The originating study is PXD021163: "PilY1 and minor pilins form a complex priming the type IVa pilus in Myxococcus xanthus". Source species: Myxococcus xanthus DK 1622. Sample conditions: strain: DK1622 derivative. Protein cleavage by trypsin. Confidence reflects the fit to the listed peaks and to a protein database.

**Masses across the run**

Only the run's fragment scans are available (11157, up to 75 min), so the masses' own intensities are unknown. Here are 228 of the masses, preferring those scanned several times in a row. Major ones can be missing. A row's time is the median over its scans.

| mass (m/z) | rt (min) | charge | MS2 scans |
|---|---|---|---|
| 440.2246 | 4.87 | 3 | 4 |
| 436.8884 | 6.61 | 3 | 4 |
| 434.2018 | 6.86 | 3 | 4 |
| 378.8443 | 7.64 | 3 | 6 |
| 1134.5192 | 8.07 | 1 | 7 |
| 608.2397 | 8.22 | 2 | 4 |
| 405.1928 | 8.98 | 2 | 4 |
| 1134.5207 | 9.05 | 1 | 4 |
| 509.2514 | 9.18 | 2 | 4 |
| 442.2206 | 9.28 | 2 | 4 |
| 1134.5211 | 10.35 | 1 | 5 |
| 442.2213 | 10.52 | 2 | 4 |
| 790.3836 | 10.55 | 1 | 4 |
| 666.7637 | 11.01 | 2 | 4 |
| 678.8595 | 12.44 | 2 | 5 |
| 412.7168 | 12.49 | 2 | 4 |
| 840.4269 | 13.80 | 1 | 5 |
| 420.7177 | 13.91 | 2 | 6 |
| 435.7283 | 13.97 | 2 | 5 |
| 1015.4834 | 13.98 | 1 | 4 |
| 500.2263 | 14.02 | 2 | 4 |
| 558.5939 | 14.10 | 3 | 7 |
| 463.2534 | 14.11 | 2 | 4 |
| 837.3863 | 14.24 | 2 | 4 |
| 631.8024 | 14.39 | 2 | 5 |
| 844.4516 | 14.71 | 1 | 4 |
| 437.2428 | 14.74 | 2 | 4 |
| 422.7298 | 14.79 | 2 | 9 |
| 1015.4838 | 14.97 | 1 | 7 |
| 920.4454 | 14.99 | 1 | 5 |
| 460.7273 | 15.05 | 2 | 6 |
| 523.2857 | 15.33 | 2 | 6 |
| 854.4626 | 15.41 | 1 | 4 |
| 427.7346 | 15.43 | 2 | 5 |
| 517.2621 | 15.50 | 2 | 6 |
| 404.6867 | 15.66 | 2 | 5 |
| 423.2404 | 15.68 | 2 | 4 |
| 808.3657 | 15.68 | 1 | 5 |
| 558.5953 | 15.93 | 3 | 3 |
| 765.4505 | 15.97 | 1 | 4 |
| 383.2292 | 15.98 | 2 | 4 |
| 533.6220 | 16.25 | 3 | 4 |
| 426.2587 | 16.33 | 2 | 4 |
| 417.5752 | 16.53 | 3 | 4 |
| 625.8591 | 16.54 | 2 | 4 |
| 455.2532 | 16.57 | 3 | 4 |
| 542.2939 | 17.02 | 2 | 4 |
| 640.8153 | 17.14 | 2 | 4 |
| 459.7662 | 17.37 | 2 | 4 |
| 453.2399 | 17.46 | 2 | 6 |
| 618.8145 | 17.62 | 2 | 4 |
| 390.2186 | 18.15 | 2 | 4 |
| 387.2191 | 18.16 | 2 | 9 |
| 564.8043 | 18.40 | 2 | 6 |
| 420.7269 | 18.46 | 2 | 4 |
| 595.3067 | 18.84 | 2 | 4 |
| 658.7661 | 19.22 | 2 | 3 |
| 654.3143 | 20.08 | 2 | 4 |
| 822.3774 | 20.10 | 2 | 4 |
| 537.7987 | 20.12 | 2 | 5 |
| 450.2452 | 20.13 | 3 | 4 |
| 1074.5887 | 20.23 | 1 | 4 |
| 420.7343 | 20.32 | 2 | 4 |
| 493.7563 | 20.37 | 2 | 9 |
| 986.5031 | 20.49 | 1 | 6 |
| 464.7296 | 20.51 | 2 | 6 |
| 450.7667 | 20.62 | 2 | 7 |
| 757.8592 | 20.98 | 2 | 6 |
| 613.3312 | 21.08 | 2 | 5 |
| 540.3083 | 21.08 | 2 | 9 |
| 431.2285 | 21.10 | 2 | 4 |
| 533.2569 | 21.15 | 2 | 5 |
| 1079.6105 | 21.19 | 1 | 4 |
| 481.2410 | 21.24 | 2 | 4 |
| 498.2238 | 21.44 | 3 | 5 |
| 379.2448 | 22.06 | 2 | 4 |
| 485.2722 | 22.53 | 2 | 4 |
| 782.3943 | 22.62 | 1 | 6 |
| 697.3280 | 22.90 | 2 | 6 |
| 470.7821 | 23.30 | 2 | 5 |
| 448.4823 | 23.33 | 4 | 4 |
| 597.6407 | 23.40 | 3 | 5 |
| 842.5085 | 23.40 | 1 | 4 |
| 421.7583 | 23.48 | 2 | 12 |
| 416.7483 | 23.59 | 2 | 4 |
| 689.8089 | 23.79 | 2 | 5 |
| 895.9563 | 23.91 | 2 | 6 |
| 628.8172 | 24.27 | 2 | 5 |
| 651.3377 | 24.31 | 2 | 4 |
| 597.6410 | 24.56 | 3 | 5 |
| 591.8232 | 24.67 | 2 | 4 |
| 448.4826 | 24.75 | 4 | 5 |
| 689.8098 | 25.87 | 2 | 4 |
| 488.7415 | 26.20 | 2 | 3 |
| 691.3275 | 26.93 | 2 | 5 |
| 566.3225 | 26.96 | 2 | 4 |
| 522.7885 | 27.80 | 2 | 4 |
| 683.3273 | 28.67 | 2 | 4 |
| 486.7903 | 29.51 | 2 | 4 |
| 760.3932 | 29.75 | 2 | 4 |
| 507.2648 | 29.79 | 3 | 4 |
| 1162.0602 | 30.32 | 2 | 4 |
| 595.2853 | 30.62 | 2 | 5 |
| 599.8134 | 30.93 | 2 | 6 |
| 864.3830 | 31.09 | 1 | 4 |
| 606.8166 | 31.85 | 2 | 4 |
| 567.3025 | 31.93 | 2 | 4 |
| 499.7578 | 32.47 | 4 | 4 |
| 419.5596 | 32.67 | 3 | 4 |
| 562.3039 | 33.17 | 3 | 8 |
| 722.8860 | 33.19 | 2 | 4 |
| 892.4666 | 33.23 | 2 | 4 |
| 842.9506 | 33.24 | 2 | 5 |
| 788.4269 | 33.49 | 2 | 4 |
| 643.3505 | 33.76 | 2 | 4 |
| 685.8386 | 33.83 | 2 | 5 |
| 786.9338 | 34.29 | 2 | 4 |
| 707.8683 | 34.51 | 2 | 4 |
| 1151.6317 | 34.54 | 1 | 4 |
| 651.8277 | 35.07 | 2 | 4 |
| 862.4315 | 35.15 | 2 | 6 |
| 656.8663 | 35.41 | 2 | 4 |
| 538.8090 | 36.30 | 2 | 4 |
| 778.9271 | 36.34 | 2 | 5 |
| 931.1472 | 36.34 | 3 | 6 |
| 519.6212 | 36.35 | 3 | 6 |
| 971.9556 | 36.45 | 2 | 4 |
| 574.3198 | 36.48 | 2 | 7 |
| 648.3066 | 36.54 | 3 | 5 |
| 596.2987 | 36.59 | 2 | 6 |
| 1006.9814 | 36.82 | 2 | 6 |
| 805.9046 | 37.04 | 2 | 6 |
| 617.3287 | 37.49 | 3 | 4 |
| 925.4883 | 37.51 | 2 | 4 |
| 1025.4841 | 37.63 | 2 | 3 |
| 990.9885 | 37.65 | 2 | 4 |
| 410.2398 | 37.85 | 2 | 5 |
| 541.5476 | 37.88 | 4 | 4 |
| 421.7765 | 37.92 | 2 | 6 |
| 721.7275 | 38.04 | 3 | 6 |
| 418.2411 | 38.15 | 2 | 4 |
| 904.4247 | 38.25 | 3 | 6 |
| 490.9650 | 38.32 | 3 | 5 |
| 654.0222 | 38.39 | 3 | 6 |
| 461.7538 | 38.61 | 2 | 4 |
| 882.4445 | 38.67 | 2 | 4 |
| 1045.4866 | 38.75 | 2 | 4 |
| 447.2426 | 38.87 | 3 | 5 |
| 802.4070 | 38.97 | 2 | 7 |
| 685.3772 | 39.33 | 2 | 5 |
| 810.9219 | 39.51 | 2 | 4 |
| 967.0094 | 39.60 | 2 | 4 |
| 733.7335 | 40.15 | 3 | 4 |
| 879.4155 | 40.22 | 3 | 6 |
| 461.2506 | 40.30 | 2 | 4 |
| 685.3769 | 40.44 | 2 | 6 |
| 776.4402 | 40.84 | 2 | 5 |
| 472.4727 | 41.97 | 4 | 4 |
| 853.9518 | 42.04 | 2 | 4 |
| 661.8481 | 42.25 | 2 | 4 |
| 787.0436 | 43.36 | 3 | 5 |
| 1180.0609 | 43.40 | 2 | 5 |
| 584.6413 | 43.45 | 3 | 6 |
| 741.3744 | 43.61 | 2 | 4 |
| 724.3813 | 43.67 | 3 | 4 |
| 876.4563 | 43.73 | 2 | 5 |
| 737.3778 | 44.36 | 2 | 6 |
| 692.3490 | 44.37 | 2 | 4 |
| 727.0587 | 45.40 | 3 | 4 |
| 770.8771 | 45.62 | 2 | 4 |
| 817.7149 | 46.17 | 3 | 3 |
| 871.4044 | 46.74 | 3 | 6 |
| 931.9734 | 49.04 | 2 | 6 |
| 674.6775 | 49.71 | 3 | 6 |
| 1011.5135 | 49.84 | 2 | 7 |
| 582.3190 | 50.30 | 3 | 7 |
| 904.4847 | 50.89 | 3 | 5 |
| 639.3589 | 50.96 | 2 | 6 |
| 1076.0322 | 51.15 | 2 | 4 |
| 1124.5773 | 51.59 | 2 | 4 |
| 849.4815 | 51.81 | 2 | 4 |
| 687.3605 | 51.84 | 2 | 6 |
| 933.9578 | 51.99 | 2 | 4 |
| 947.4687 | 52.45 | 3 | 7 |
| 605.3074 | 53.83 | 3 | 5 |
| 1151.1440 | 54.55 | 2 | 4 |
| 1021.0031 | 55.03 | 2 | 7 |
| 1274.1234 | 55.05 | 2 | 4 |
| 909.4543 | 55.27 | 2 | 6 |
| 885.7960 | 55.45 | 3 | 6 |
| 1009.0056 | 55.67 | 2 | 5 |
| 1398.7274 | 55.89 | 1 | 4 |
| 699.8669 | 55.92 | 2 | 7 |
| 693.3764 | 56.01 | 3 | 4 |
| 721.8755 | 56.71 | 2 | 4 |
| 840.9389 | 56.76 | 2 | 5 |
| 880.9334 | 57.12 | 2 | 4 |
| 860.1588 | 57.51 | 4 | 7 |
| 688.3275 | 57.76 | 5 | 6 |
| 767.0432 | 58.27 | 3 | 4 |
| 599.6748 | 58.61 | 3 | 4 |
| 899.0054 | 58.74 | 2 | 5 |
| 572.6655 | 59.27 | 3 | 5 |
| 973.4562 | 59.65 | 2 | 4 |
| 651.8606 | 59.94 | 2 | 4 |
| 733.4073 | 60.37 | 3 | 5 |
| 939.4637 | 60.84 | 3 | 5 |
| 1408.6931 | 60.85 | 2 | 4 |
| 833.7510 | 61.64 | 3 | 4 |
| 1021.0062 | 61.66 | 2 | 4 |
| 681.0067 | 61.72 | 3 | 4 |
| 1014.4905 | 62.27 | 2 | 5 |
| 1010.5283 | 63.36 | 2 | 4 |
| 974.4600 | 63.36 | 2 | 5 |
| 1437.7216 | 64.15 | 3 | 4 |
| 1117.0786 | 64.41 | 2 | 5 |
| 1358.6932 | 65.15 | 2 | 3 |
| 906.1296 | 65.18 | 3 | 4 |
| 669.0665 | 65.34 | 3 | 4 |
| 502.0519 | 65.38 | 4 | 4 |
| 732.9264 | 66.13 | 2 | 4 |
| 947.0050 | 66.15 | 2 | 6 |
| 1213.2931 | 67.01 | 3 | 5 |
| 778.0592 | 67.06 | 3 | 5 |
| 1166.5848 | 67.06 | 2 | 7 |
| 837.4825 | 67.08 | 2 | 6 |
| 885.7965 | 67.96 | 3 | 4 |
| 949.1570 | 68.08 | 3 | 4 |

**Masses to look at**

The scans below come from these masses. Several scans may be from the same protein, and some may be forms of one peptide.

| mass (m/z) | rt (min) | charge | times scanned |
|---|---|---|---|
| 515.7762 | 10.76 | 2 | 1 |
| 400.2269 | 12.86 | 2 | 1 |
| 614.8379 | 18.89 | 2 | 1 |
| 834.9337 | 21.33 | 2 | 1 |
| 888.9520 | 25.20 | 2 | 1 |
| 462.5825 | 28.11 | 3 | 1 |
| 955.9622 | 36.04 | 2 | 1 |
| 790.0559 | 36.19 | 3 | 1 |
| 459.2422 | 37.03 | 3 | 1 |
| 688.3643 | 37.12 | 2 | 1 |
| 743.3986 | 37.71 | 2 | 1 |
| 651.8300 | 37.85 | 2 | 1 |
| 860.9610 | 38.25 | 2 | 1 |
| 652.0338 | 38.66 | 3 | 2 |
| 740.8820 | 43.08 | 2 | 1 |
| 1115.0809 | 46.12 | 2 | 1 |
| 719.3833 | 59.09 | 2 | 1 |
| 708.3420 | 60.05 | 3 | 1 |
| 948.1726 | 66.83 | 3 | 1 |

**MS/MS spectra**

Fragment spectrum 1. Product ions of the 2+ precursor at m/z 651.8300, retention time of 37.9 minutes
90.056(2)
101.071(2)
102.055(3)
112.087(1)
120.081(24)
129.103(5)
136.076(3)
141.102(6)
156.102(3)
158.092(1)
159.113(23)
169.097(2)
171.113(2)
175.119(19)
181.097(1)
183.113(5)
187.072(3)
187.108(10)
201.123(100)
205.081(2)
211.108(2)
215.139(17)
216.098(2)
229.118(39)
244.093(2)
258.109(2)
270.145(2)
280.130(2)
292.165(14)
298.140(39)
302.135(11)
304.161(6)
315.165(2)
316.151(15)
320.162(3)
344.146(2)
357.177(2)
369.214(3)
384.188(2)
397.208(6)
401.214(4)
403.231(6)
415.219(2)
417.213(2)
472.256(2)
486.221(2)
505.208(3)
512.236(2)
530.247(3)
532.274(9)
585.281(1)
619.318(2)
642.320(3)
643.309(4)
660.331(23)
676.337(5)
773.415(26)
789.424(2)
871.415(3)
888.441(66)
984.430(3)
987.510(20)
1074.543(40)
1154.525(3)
Likeliest peptide: DLSVDIQEVER [almost certain]
Protein: TonB-dependent receptor (MXAN_0518, Q1DEY6)
Annotated peaks: 201.12 a2 | 888.44 y7 | 1074.54 y9 | 229.12 b2 | 298.14 b3-H2O | 773.42 y6 | 159.11 internal SV-CO | 660.33 y5 | 987.51 y8 | 175.12 y1 | 316.15 b3 | 302.14 internal SVD | 187.11 internal SV | 532.27 y4 | 397.21 b4-H2O | 403.23 y3 | 304.16 y2 | 871.42 y7-NH3 | 642.32 y5-H2O | 530.25 b5 | 102.06 imm E | 211.11 b2-H2O | 486.22 internal DIQE | 512.24 b5-H2O | 357.18 internal DIQ | 258.11 internal QE | 101.07 imm Q | 169.10 internal SV-H2O | 415.22 b4 | 158.09 y1-NH3 | 112.09 imm R-NH3

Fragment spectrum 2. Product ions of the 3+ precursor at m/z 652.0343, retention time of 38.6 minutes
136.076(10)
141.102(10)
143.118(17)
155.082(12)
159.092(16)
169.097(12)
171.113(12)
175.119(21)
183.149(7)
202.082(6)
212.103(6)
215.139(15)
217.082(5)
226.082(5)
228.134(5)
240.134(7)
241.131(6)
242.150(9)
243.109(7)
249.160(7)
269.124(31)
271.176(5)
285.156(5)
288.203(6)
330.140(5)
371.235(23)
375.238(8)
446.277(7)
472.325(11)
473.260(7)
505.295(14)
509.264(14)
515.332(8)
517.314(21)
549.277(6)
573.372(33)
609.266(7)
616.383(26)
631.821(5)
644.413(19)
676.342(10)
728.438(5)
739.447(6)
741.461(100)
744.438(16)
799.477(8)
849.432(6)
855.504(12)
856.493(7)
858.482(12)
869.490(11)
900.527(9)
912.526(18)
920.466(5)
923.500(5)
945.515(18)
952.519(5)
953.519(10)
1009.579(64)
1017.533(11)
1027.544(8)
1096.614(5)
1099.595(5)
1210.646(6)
Likeliest peptide: KFVAAVQNSPGNPATALLR [almost certain]
Protein: prolyl oligopeptidase (pep, Q1DAS8)
Annotated peaks: 741.46 y7 | 1009.58 y10 | 573.37 y5 | 269.12 internal PGN | 616.38 b6 | 371.24 y7++ | 175.12 y1 | 517.31 b5 | 644.41 y6 | 945.52 b9 | 912.53 y9 | 143.12 internal VA-CO | 744.44 b7 | 505.30 y10++ | 169.10 internal PA | 858.48 b8 | 155.08 internal PG | 171.11 internal VA | 855.50 y8 | 472.33 y4 | 141.10 internal PA-CO | 242.15 internal VAA | 375.24 b3 | 446.28 b4 | 243.11 internal QN | 473.26 b9++ | 212.10 internal NP | 1210.65 y12 | 288.20 y2 | 202.08 internal NS | 271.18 y2-NH3 | 1099.60 b11 | 228.13 internal VQ | 1096.61 y11 | 330.14 internal QNS

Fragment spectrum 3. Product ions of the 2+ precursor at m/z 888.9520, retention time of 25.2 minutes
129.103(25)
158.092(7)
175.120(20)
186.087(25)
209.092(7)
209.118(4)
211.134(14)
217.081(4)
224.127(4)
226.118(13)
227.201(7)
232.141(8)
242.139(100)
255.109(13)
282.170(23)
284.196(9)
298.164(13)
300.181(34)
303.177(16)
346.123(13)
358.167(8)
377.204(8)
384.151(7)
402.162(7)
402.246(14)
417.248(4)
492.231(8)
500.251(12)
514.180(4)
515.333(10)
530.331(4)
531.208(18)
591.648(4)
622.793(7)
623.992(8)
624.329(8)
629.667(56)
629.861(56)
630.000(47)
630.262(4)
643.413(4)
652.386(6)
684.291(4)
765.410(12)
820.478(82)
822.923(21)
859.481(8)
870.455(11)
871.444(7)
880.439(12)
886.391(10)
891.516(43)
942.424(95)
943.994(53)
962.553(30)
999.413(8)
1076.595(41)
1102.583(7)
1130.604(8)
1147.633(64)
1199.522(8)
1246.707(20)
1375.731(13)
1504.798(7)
Likeliest peptide: NASEEVANAAPAHLVAGR [almost certain]
Protein: TonB-dependent receptor (MXAN_0518, Q1DEY6)
Annotated peaks: 820.48 y8 | 1147.63 y12 | 891.52 y9 | 1076.60 y11 | 962.55 y10 | 186.09 b2 | 822.92 y17-H2O++ | 1246.71 y13 | 175.12 y1 | 531.21 b5 | 303.18 y3 | 402.25 y4 | 346.12 internal SEE | 255.11 b3-H2O | 880.44 p-NH3++ | 886.39 b9 | 515.33 y5 | 284.20 internal LVA | 232.14 y2 | 1130.60 y12-NH3 | 384.15 b4-H2O | 402.16 b4 | 158.09 a2 | 1504.80 y15 | 652.39 y6 | 514.18 b5-NH3 | 217.08 internal SE

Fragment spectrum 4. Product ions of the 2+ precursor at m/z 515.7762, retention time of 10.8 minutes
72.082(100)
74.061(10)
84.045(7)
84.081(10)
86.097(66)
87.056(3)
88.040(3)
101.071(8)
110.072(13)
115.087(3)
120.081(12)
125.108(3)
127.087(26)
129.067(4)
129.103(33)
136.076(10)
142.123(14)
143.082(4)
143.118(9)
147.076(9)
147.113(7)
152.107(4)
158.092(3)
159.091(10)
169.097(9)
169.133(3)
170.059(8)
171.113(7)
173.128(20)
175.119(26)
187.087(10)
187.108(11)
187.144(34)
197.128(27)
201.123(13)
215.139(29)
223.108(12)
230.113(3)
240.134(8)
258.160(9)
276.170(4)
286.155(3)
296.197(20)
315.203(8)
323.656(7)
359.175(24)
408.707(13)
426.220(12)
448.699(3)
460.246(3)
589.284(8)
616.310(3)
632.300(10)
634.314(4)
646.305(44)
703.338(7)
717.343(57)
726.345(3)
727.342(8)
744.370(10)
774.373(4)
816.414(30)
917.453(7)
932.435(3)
Likeliest peptide: LTVAGYHNR [almost certain]
Protein: TonB-dependent receptor (MXAN_0518, Q1DEY6)
Annotated peaks: 72.08 imm V | 86.10 imm L/I | 717.34 y6 | 646.31 y5 | 187.14 a2 | 816.41 y7 | 215.14 b2 | 197.13 b2-H2O | 175.12 y1 | 359.18 y6++ | 173.13 internal TV-CO | 296.20 b3-H2O | 408.71 y7++ | 110.07 imm H | 201.12 internal TV | 426.22 y3 | 136.08 imm Y | 74.06 imm T | 143.12 internal VA-CO | 589.28 y4 | 101.07 internal AG-CO | 171.11 internal VA | 917.45 y8 | 323.66 y5++ | 129.07 internal AG | 158.09 y1-NH3 | 87.06 imm N

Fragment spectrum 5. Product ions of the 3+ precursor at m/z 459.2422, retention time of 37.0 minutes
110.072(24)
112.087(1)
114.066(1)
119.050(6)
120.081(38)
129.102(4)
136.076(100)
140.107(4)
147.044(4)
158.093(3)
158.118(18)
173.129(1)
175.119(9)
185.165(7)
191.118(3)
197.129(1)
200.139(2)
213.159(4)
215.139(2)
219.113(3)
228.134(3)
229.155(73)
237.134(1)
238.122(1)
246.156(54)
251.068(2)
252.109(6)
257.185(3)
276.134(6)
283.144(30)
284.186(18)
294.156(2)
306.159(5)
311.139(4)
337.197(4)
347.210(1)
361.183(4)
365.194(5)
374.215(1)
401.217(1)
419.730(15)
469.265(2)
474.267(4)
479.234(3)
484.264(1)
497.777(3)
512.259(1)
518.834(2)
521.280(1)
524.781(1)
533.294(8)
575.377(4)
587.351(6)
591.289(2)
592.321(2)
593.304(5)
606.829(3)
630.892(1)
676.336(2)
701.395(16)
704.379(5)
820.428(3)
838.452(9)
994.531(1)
Likeliest peptide: YFAGVHNLLDAR [almost certain]
Protein: TonB-dependent receptor (MXAN_0518, Q1DEY6)
Annotated peaks: 136.08 imm Y | 246.16 y2 | 120.08 imm F | 283.14 a2 | 110.07 imm H | 701.40 y6 | 419.73 y7++ | 175.12 y1 | 838.45 y7 | 533.29 y10++ | 252.11 internal HN | 587.35 y5 | 276.13 internal FAG | 365.19 internal HNL | 474.27 y4 | 311.14 b2 | 361.18 y3 | 606.83 y11++ | 191.12 internal FA-CO | 158.09 y1-NH3 | 228.13 internal NL | 497.78 y9++ | 219.11 internal FA | 469.27 y8++ | 294.16 internal GVH | 200.14 internal NL-CO | 524.78 y10-NH3++ | 237.13 internal VH | 112.09 imm R-NH3

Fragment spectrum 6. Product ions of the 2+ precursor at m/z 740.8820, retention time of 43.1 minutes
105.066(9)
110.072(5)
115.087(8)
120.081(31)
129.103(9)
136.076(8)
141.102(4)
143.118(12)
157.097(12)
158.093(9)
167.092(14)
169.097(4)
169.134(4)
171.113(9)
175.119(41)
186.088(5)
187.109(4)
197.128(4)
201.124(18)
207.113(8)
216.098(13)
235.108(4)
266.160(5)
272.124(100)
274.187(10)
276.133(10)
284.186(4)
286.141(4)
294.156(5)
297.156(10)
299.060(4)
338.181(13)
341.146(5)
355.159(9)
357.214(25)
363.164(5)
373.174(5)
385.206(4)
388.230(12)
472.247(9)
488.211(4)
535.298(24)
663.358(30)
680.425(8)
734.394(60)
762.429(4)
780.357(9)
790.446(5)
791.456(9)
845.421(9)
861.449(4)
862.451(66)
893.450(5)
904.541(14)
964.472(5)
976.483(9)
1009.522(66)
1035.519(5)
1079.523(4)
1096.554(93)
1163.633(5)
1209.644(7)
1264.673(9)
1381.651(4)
Likeliest peptide: VGDLSFQAQFNVR [almost certain]
Protein: TonB-dependent receptor (MXAN_0518, Q1DEY6)
Annotated peaks: 272.12 b3 | 1096.55 y9 | 1009.52 y8 | 862.45 y7 | 734.39 y6 | 175.12 y1 | 120.08 imm F | 663.36 y5 | 357.21 a4 | 535.30 y4 | 201.12 internal LS | 388.23 y3 | 157.10 b2 | 274.19 y2 | 276.13 internal FQ | 129.10 a2 | 845.42 y7-NH3 | 158.09 y1-NH3 | 207.11 internal SF-CO | 1209.64 y10 | 363.16 internal SFQ | 373.17 internal GDLS | 235.11 internal SF | 385.21 b4 | 286.14 internal GDL | 1079.52 y9-NH3

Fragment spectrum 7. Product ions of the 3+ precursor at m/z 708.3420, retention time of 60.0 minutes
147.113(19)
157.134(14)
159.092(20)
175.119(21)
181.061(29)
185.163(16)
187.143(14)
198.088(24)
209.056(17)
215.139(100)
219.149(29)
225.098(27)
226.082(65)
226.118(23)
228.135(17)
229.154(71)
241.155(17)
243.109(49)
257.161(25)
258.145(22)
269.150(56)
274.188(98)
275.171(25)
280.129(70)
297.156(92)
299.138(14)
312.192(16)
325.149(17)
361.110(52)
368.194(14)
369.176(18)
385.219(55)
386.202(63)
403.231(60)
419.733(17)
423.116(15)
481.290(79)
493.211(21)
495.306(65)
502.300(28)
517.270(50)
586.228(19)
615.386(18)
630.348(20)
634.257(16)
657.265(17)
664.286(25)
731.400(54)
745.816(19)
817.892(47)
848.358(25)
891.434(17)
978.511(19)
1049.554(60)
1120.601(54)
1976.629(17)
Likeliest peptide: QNVFDDFHAAAEYLVQQK [almost certain]
Protein: prolyl oligopeptidase (pep, Q1DAS8)
Annotated peaks: 226.08 b2-NH3 | 386.20 y3-NH3 | 403.23 y3 | 1049.55 y9 | 385.22 y3-H2O | 1120.60 y10 | 243.11 b2 | 817.89 y14++ | 502.30 y4 | 225.10 b2-H2O | 848.36 b7-H2O | 257.16 y2-H2O | 275.17 y2 | 664.29 b12-H2O++ | 258.15 y2-NH3 | 493.21 b8-H2O++ | 745.82 b13-H2O++ | 147.11 y1 | 978.51 y8 | 615.39 y5 | 325.15 b3-NH3 | 891.43 y15++

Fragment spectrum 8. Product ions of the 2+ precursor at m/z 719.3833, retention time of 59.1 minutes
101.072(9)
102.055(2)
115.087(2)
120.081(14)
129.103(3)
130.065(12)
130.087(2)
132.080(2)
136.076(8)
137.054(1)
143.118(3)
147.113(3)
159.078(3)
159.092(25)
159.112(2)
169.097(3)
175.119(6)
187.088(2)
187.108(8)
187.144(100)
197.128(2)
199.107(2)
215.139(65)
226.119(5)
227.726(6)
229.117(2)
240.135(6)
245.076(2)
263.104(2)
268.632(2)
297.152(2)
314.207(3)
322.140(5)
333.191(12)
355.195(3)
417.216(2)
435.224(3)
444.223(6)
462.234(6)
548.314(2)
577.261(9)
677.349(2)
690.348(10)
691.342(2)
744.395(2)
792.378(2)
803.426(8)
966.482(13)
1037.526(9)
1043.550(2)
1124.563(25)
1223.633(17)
Likeliest peptide: TLVSAYLLDEWK [almost certain]
Protein: TonB-dependent receptor (MXAN_0518, Q1DEY6)
Annotated peaks: 187.14 a2 | 215.14 b2 | 159.09 imm W | 1124.56 y9 | 1223.63 y10 | 966.48 y7 | 333.19 y2 | 690.35 y5 | 577.26 y4 | 1037.53 y8 | 136.08 imm Y | 187.11 internal VS | 803.43 y6 | 462.23 y3 | 444.22 y3-H2O | 322.14 internal SAY | 169.10 internal VS-H2O | 129.10 y1-H2O | 435.22 internal SAYL | 147.11 y1 | 314.21 b3 | 159.11 internal VS-CO | 197.13 b2-H2O | 245.08 internal DE | 229.12 internal LD | 102.06 imm E | 130.09 y1-NH3

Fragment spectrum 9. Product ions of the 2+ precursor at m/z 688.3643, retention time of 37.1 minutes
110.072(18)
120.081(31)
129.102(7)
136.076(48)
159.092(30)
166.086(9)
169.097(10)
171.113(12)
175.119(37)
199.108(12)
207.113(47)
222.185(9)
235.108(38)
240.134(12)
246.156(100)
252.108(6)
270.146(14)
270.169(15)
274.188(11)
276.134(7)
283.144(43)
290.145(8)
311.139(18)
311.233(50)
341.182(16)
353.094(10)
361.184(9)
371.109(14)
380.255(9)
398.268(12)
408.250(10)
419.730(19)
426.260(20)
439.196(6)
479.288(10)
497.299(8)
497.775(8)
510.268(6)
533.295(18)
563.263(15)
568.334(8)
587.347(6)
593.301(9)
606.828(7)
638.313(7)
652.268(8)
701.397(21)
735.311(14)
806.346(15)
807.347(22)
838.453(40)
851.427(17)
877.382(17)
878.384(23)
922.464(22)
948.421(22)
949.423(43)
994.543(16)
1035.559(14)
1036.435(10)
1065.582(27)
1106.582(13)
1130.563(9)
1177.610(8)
The same neutral mass as scan 5, in a different charge state and at about the same time. The peaks in common include scan 5's y3, y5, y6, y7, y7++, y9++, y10++ and y11++.
Likeliest peptide: YFAGVHNLLDAR [highly likely]
Protein: TonB-dependent receptor (MXAN_0518, Q1DEY6)
Annotated peaks: 246.16 y2 | 136.08 imm Y | 283.14 a2 | 838.45 y7 | 175.12 y1 | 120.08 imm F | 1065.58 y10 | 701.40 y6 | 419.73 y7++ | 533.30 y10++ | 311.14 b2 | 110.07 imm H | 994.54 y9 | 1130.56 b10 | 361.18 y3 | 497.78 y9++ | 606.83 y11++ | 276.13 internal FAG | 587.35 y5 | 439.20 b4 | 252.11 internal HN

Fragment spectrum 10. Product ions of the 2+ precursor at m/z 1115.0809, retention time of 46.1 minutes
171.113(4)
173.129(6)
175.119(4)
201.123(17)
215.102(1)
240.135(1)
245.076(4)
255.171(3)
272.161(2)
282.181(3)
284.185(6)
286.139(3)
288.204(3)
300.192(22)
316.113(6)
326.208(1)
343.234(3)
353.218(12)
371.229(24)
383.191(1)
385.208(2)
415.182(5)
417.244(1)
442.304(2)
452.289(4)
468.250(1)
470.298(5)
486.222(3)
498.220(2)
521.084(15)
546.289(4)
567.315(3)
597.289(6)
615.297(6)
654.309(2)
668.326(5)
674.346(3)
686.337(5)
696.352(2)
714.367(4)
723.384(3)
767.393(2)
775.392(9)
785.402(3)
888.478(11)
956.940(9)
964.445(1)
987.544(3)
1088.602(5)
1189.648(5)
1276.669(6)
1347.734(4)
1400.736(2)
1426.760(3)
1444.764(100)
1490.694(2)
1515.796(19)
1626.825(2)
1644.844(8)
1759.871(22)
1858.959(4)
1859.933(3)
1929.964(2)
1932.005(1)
Likeliest peptide: SLVAVDEAPASTTVLTQEELR [almost certain]
Protein: TonB-dependent receptor (MXAN_0518, Q1DEY6)
Annotated peaks: 1444.76 y13 | 371.23 b4 | 300.19 b3 | 1759.87 y16 | 1515.80 y14 | 201.12 b2 | 353.22 b4-H2O | 888.48 y7 | 775.39 y6 | 1644.84 y15 | 1276.67 y11 | 316.11 internal DEA | 173.13 a2 | 470.30 b5 | 1189.65 y10 | 415.18 internal AVDE | 1088.60 y9 | 1858.96 y17 | 245.08 internal DE | 175.12 y1 | 171.11 internal VA | 452.29 b5-H2O | 714.37 b7 | 546.29 y4 | 785.40 b8 | 288.20 y2 | 674.35 y5 | 282.18 b3-H2O | 987.54 y8 | 1426.76 y13-H2O | 343.23 a4 | 567.32 b6-H2O | 286.14 internal AVD | 1626.83 y15-H2O | 1929.96 y18 | 696.35 b7-H2O | 442.30 a5 | 767.39 b8-H2O | 385.21 internal VAVD | 215.10 internal VD | 240.14 internal APA | 417.24 y3

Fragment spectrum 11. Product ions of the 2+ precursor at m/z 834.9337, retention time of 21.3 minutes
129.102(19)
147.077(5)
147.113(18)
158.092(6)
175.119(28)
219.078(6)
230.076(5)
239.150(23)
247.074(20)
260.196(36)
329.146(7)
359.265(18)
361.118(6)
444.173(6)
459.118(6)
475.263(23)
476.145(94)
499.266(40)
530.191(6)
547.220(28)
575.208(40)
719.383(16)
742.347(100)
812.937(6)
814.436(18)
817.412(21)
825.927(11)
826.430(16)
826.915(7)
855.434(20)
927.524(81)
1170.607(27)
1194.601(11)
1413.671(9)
Likeliest peptide: VRQDAGDLPLETQAR [highly likely]
Protein: TonB-dependent receptor (MXAN_0518, Q1DEY6)
Annotated peaks: 742.35 b7 | 927.52 y8 | 499.27 b4 | 175.12 y1 | 1170.61 y11 | 239.15 b2-NH3 | 475.26 y4 | 855.43 b8 | 814.44 y7 | 826.43 p-NH3++ | 1194.60 b11 | 825.93 p-H2O++ | 1413.67 y13 | 158.09 y1-NH3

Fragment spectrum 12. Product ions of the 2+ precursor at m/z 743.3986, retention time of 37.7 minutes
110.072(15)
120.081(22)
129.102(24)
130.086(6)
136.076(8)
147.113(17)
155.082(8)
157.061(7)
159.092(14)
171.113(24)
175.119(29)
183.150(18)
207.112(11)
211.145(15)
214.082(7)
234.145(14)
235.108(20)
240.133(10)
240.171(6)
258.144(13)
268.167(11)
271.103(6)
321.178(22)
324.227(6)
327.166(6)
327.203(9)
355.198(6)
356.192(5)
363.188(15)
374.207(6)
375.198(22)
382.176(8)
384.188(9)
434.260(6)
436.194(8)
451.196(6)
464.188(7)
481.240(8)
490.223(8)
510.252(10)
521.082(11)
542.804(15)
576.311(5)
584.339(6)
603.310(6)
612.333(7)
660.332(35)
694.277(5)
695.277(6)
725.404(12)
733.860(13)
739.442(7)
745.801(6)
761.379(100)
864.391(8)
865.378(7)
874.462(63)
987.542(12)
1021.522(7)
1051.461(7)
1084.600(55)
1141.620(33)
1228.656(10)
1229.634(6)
Likeliest peptide: LGSSGPIITGLDAER [almost certain]
Protein: TonB-dependent receptor (MXAN_0518, Q1DEY6)
Annotated peaks: 761.38 y7 | 874.46 y8 | 1084.60 y10 | 660.33 y6 | 1141.62 y11 | 175.12 y1 | 171.11 b2 | 375.20 y3 | 183.15 internal PI-CO | 542.80 y10++ | 211.15 internal PI | 258.14 b3 | 987.54 y9 | 268.17 internal GPI | 240.13 b3-H2O | 1228.66 y12 | 384.19 b5-H2O | 490.22 y4 | 155.08 internal GP | 481.24 b6-H2O | 612.33 b7 | 355.20 internal SGPI | 584.34 a7 | 324.23 internal PII | 603.31 y5 | 327.17 b4-H2O

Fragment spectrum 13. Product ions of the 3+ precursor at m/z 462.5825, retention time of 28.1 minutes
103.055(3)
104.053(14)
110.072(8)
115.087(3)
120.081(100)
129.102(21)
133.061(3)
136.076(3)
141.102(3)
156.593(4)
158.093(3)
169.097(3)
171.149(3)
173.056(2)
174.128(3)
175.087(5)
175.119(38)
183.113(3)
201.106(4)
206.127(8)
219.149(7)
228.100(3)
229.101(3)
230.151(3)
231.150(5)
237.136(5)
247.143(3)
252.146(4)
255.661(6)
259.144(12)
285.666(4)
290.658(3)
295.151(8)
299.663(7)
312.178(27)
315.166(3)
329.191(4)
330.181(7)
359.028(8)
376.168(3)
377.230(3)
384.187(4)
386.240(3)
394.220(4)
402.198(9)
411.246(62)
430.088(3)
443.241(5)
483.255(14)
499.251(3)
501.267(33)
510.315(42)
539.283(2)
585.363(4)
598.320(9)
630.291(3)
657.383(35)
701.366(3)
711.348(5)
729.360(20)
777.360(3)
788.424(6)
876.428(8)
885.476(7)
Likeliest peptide: DGTKVPMFVVHR [almost certain]
Protein: prolyl oligopeptidase (pep, Q1DAS8)
Annotated peaks: 120.08 imm F | 411.25 y3 | 510.32 y4 | 175.12 y1 | 657.38 y5 | 501.27 b5 | 312.18 y2 | 729.36 b7 | 483.26 b5-H2O | 104.05 imm M | 598.32 b6 | 402.20 b4 | 876.43 b8 | 110.07 imm H | 295.15 y2-NH3 | 206.13 y3++ | 219.15 internal FV-CO | 299.66 b6++ | 885.48 y7 | 255.66 y4++ | 788.42 y6 | 443.24 y7++ | 237.14 internal VH | 711.35 b7-H2O | 156.59 y2++ | 201.11 internal PM-CO | 384.19 b4-H2O | 329.19 y5++ | 394.22 y3-NH3 | 229.10 internal PM | 290.66 b6-H2O++ | 158.09 y1-NH3 | 701.37 a7 | 386.24 internal GTKV | 376.17 internal PMF | 247.14 internal FV | 230.15 internal TK | 173.06 b2

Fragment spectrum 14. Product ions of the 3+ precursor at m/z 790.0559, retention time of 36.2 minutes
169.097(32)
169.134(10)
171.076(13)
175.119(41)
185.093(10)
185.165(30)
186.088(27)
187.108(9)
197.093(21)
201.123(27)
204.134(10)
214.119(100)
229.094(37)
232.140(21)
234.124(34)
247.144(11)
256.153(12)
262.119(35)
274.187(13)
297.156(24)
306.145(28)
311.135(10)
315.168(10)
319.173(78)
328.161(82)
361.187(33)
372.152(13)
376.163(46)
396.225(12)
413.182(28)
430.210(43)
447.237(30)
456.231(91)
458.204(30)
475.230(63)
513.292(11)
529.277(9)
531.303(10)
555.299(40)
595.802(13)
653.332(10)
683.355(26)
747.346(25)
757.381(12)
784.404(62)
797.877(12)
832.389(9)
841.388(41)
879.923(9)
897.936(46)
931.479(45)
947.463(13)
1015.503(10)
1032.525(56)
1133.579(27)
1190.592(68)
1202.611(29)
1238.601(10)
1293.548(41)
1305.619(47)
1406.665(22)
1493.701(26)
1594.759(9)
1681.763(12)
Likeliest peptide: VNNFVISTSTDGTTFTQVHSGR [almost certain]
Protein: F5/8 type C domain protein (MXAN_4914, Q1D2Q3)
Annotated peaks: 214.12 b2 | 456.23 y4 | 328.16 b3 | 319.17 y3 | 1190.59 y11 | 475.23 b4 | 784.40 y7 | 1032.53 y9 | 1305.62 y12 | 897.94 y17++ | 376.16 internal NNF | 931.48 y8 | 175.12 y1 | 841.39 y16++ | 555.30 y5 | 229.09 internal NN | 262.12 internal NF | 234.12 internal NF-CO | 361.19 internal NFV | 447.24 a4 | 458.20 b4-NH3 | 1133.58 y10 | 201.12 internal IS | 683.36 y6 | 1493.70 y14 | 747.35 y14++ | 1406.67 y13 | 232.14 y2 | 197.09 b2-NH3 | 947.46 y18++ | 595.80 y11++ | 1681.76 y16 | 757.38 b7-NH3 | 797.88 y15++ | 247.14 internal FV | 311.14 b3-NH3 | 1015.50 y9-NH3 | 832.39 y16-H2O++ | 1594.76 y15

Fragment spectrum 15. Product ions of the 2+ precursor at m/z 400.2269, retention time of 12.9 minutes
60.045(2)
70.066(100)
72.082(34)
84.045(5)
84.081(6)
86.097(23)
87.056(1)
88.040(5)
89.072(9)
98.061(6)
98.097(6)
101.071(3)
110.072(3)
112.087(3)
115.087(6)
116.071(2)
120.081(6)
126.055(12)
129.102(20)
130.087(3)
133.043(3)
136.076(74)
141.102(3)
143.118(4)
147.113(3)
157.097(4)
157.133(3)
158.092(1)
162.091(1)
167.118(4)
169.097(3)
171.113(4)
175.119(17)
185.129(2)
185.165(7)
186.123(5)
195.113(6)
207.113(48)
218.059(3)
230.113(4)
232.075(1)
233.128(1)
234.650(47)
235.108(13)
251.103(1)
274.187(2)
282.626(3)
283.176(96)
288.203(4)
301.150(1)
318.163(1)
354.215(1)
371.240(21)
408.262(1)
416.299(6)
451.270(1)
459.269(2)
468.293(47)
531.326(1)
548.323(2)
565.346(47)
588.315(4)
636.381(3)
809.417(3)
Likeliest peptide: YAPPPVR [almost certain]
Protein: TonB-dependent receptor (MXAN_0518, Q1DEY6)
Annotated peaks: 70.07 imm P | 283.18 y5++ | 136.08 imm Y | 207.11 a2 | 234.65 y4++ | 468.29 y4 | 565.35 y5 | 72.08 imm V | 371.24 y3 | 175.12 y1 | 235.11 b2 | 195.11 internal PP | 167.12 internal PP-CO | 169.10 internal AP | 141.10 internal AP-CO | 636.38 y6 | 112.09 imm R-NH3 | 274.19 y2 | 548.32 y5-NH3 | 354.22 y3-NH3 | 451.27 y4-NH3 | 158.09 y1-NH3

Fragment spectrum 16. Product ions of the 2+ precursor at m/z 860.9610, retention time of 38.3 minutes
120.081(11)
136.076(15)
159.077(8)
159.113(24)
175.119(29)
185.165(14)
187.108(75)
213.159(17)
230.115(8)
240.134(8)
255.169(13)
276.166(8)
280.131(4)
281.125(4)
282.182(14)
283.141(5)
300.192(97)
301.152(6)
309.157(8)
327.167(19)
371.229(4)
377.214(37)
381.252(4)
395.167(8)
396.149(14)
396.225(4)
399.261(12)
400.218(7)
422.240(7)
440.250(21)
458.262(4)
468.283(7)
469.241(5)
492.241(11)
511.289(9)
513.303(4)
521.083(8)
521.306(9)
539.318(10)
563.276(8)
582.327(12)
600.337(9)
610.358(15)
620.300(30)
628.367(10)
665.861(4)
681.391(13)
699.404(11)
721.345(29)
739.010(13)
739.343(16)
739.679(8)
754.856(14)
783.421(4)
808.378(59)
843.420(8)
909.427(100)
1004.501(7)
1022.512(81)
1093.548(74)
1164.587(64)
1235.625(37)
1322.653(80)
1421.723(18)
Likeliest peptide: SVLVSAAALTSTGADTTR [almost certain]
Protein: TonB-dependent receptor (MXAN_0518, Q1DEY6)
Annotated peaks: 909.43 y9 | 300.19 b3 | 1022.51 y10 | 1322.65 y14 | 187.11 b2 | 1093.55 y11 | 1164.59 y12 | 808.38 y8 | 377.21 y3 | 1235.63 y13 | 620.30 y6 | 175.12 y1 | 721.35 y7 | 159.11 a2 | 1421.72 y15 | 213.16 internal VL | 610.36 b7-H2O | 282.18 b3-H2O | 185.17 internal VL-CO | 681.39 b8-H2O | 399.26 b4 | 699.40 b8 | 492.24 y4 | 628.37 b7 | 539.32 b6-H2O | 563.28 y5 | 159.08 internal SA | 230.12 internal SAA | 276.17 y2 | 468.28 b5-H2O | 1004.50 y10-H2O | 301.15 internal SAAA | 381.25 b4-H2O | 371.23 internal LVSA

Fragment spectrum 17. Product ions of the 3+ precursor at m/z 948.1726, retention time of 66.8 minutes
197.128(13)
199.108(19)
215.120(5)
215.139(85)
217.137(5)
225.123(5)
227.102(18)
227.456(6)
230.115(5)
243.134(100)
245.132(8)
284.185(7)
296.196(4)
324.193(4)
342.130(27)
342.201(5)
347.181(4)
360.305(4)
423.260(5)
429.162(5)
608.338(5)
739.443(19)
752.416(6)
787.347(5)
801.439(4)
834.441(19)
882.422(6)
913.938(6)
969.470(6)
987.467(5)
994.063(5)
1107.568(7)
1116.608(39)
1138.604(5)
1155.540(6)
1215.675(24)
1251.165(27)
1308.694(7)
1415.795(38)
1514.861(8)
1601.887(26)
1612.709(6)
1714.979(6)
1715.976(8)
Likeliest peptide: EIVPEDSSASLLSVSIVGGHLSLEYLK [highly likely]
Protein: prolyl oligopeptidase (pep, Q1DAS8)
Annotated peaks: 243.13 b2 | 215.14 a2 | 1116.61 y10 | 1415.80 y13 | 342.13 internal PED | 1251.17 y24++ | 1601.89 y15 | 1215.68 y11 | 199.11 internal PE-CO | 834.44 y24+++ | 227.10 internal PE | 197.13 internal VP | 1715.98 y16 iso1 | 1514.86 y14 | 752.42 y6 | 1714.98 y16 | 225.12 b2-H2O | 423.26 y3 | 429.16 internal PEDS | 608.34 y11++ | 342.20 b3 | 801.44 y15++ | 324.19 b3-H2O

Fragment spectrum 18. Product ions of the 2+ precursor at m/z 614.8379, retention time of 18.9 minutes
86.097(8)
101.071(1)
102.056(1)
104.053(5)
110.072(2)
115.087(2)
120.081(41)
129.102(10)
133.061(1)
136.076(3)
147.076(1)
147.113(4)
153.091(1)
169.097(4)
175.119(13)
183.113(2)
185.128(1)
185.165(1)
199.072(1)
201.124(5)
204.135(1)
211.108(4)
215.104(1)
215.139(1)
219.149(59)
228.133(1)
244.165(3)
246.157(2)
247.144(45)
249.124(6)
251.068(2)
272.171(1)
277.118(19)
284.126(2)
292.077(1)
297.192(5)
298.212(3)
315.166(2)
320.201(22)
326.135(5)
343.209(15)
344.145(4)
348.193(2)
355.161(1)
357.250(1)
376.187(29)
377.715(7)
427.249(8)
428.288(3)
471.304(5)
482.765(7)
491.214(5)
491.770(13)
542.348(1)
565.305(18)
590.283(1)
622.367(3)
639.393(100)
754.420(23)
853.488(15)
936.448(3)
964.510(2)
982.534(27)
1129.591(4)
Likeliest peptide: VFEVDPAKPAR [almost certain]
Protein: prolyl oligopeptidase (pep, Q1DAS8)
Annotated peaks: 639.39 y6 | 219.15 a2 | 247.14 b2 | 120.08 imm F | 376.19 b3 | 982.53 y9 | 754.42 y7 | 320.20 y6++ | 277.12 internal FE | 565.31 y10++ | 343.21 y3 | 853.49 y8 | 491.77 y9++ | 175.12 y1 | 427.25 y8++ | 482.77 y9-H2O++ | 377.72 y7++ | 249.12 internal FE-CO | 491.21 internal FEVD | 471.30 y4 | 297.19 internal PAK | 326.14 internal EVD-H2O | 169.10 internal PA | 1129.59 y10 | 344.15 internal EVD | 622.37 y6-NH3 | 246.16 y2 | 284.13 internal DPA | 348.19 a3 | 102.06 imm E | 590.28 b5 | 215.10 internal VD

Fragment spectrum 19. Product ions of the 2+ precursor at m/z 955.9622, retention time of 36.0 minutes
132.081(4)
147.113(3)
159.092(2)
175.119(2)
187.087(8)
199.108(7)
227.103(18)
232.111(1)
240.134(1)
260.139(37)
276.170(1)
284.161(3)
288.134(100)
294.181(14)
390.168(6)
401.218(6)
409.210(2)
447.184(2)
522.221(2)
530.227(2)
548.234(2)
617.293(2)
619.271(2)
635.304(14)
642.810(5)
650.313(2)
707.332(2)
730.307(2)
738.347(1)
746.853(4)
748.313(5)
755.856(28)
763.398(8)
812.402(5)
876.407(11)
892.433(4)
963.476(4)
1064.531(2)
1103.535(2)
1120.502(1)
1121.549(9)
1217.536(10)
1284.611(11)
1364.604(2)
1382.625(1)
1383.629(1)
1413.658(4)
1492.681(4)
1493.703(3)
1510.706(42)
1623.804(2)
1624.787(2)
Likeliest peptide: TWIPEYGTAEKPEDFK [almost certain]
Protein: prolyl oligopeptidase (pep, Q1DAS8)
Annotated peaks: 288.13 b2 | 1510.71 y13 | 260.14 a2 | 755.86 y13++ | 227.10 internal PE | 294.18 y2 | 635.30 y5 | 1284.61 y11 | 1121.55 y10 | 763.40 y6 | 199.11 internal PE-CO | 390.17 internal PEY | 401.22 b3 | 812.40 y14++ | 642.81 y11++ | 746.85 y13-H2O++ | 963.48 y8 | 1413.66 y12 | 892.43 y7 | 147.11 y1 | 707.33 y12++ | 619.27 internal PEYGTA | 548.23 internal PEYGT | 617.29 y5-H2O | 159.09 imm W | 1064.53 y9 | 1623.80 y14 | 1103.54 y10-H2O | 447.18 internal PEYG | 409.21 y3 | 276.17 y2-H2O

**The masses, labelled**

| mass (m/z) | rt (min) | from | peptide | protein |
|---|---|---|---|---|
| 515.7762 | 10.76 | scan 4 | LTVAGYHNR | TonB-dependent receptor (Q1DEY6) |
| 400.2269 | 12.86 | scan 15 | YAPPPVR | TonB-dependent receptor (Q1DEY6) |
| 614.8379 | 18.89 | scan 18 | VFEVDPAKPAR | pep |
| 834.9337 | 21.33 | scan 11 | VRQDAGDLPLETQAR | TonB-dependent receptor (Q1DEY6) |
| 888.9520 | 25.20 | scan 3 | NASEEVANAAPAHLVAGR | TonB-dependent receptor (Q1DEY6) |
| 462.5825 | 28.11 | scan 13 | DGTKVPMFVVHR | pep |
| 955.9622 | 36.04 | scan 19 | TWIPEYGTAEKPEDFK | pep |
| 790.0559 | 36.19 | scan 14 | VNNFVISTSTDGTTFTQVHSGR | F5/8 type C domain protein (Q1D2Q3) |
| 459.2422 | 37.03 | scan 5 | YFAGVHNLLDAR | TonB-dependent receptor (Q1DEY6) |
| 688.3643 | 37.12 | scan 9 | YFAGVHNLLDAR | TonB-dependent receptor (Q1DEY6) |
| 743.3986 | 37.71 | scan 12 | LGSSGPIITGLDAER | TonB-dependent receptor (Q1DEY6) |
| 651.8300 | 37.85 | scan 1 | DLSVDIQEVER | TonB-dependent receptor (Q1DEY6) |
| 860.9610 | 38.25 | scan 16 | SVLVSAAALTSTGADTTR | TonB-dependent receptor (Q1DEY6) |
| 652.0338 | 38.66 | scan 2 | KFVAAVQNSPGNPATALLR | pep |
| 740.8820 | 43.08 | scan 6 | VGDLSFQAQFNVR | TonB-dependent receptor (Q1DEY6) |
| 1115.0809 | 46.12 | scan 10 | SLVAVDEAPASTTVLTQEELR | TonB-dependent receptor (Q1DEY6) |
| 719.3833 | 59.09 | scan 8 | TLVSAYLLDEWK | TonB-dependent receptor (Q1DEY6) |
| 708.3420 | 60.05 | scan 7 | QNVFDDFHAAAEYLVQQK | pep |
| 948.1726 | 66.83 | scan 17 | EIVPEDSSASLLSVSIVGGHLSLEYLK | pep |

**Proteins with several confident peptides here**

- Scans 1, 3, 4, 5, 6, 8, 9, 10, 11, 12, 15 and 16: 11 peptides of TonB-dependent receptor (MXAN_0518, Q1DEY6). These scans cover residues 339-345, 350-370, 435-445, 506-538, 548-560, 663-689, 781-789, 851-868 and 918-929 of its 958 residues.
- Scans 2, 7, 13, 17, 18 and 19: 6 peptides of prolyl oligopeptidase (pep, Q1DAS8). These scans cover residues 297-307, 312-338, 426-437, 503-520, 573-588 and 626-644 of its 689 residues.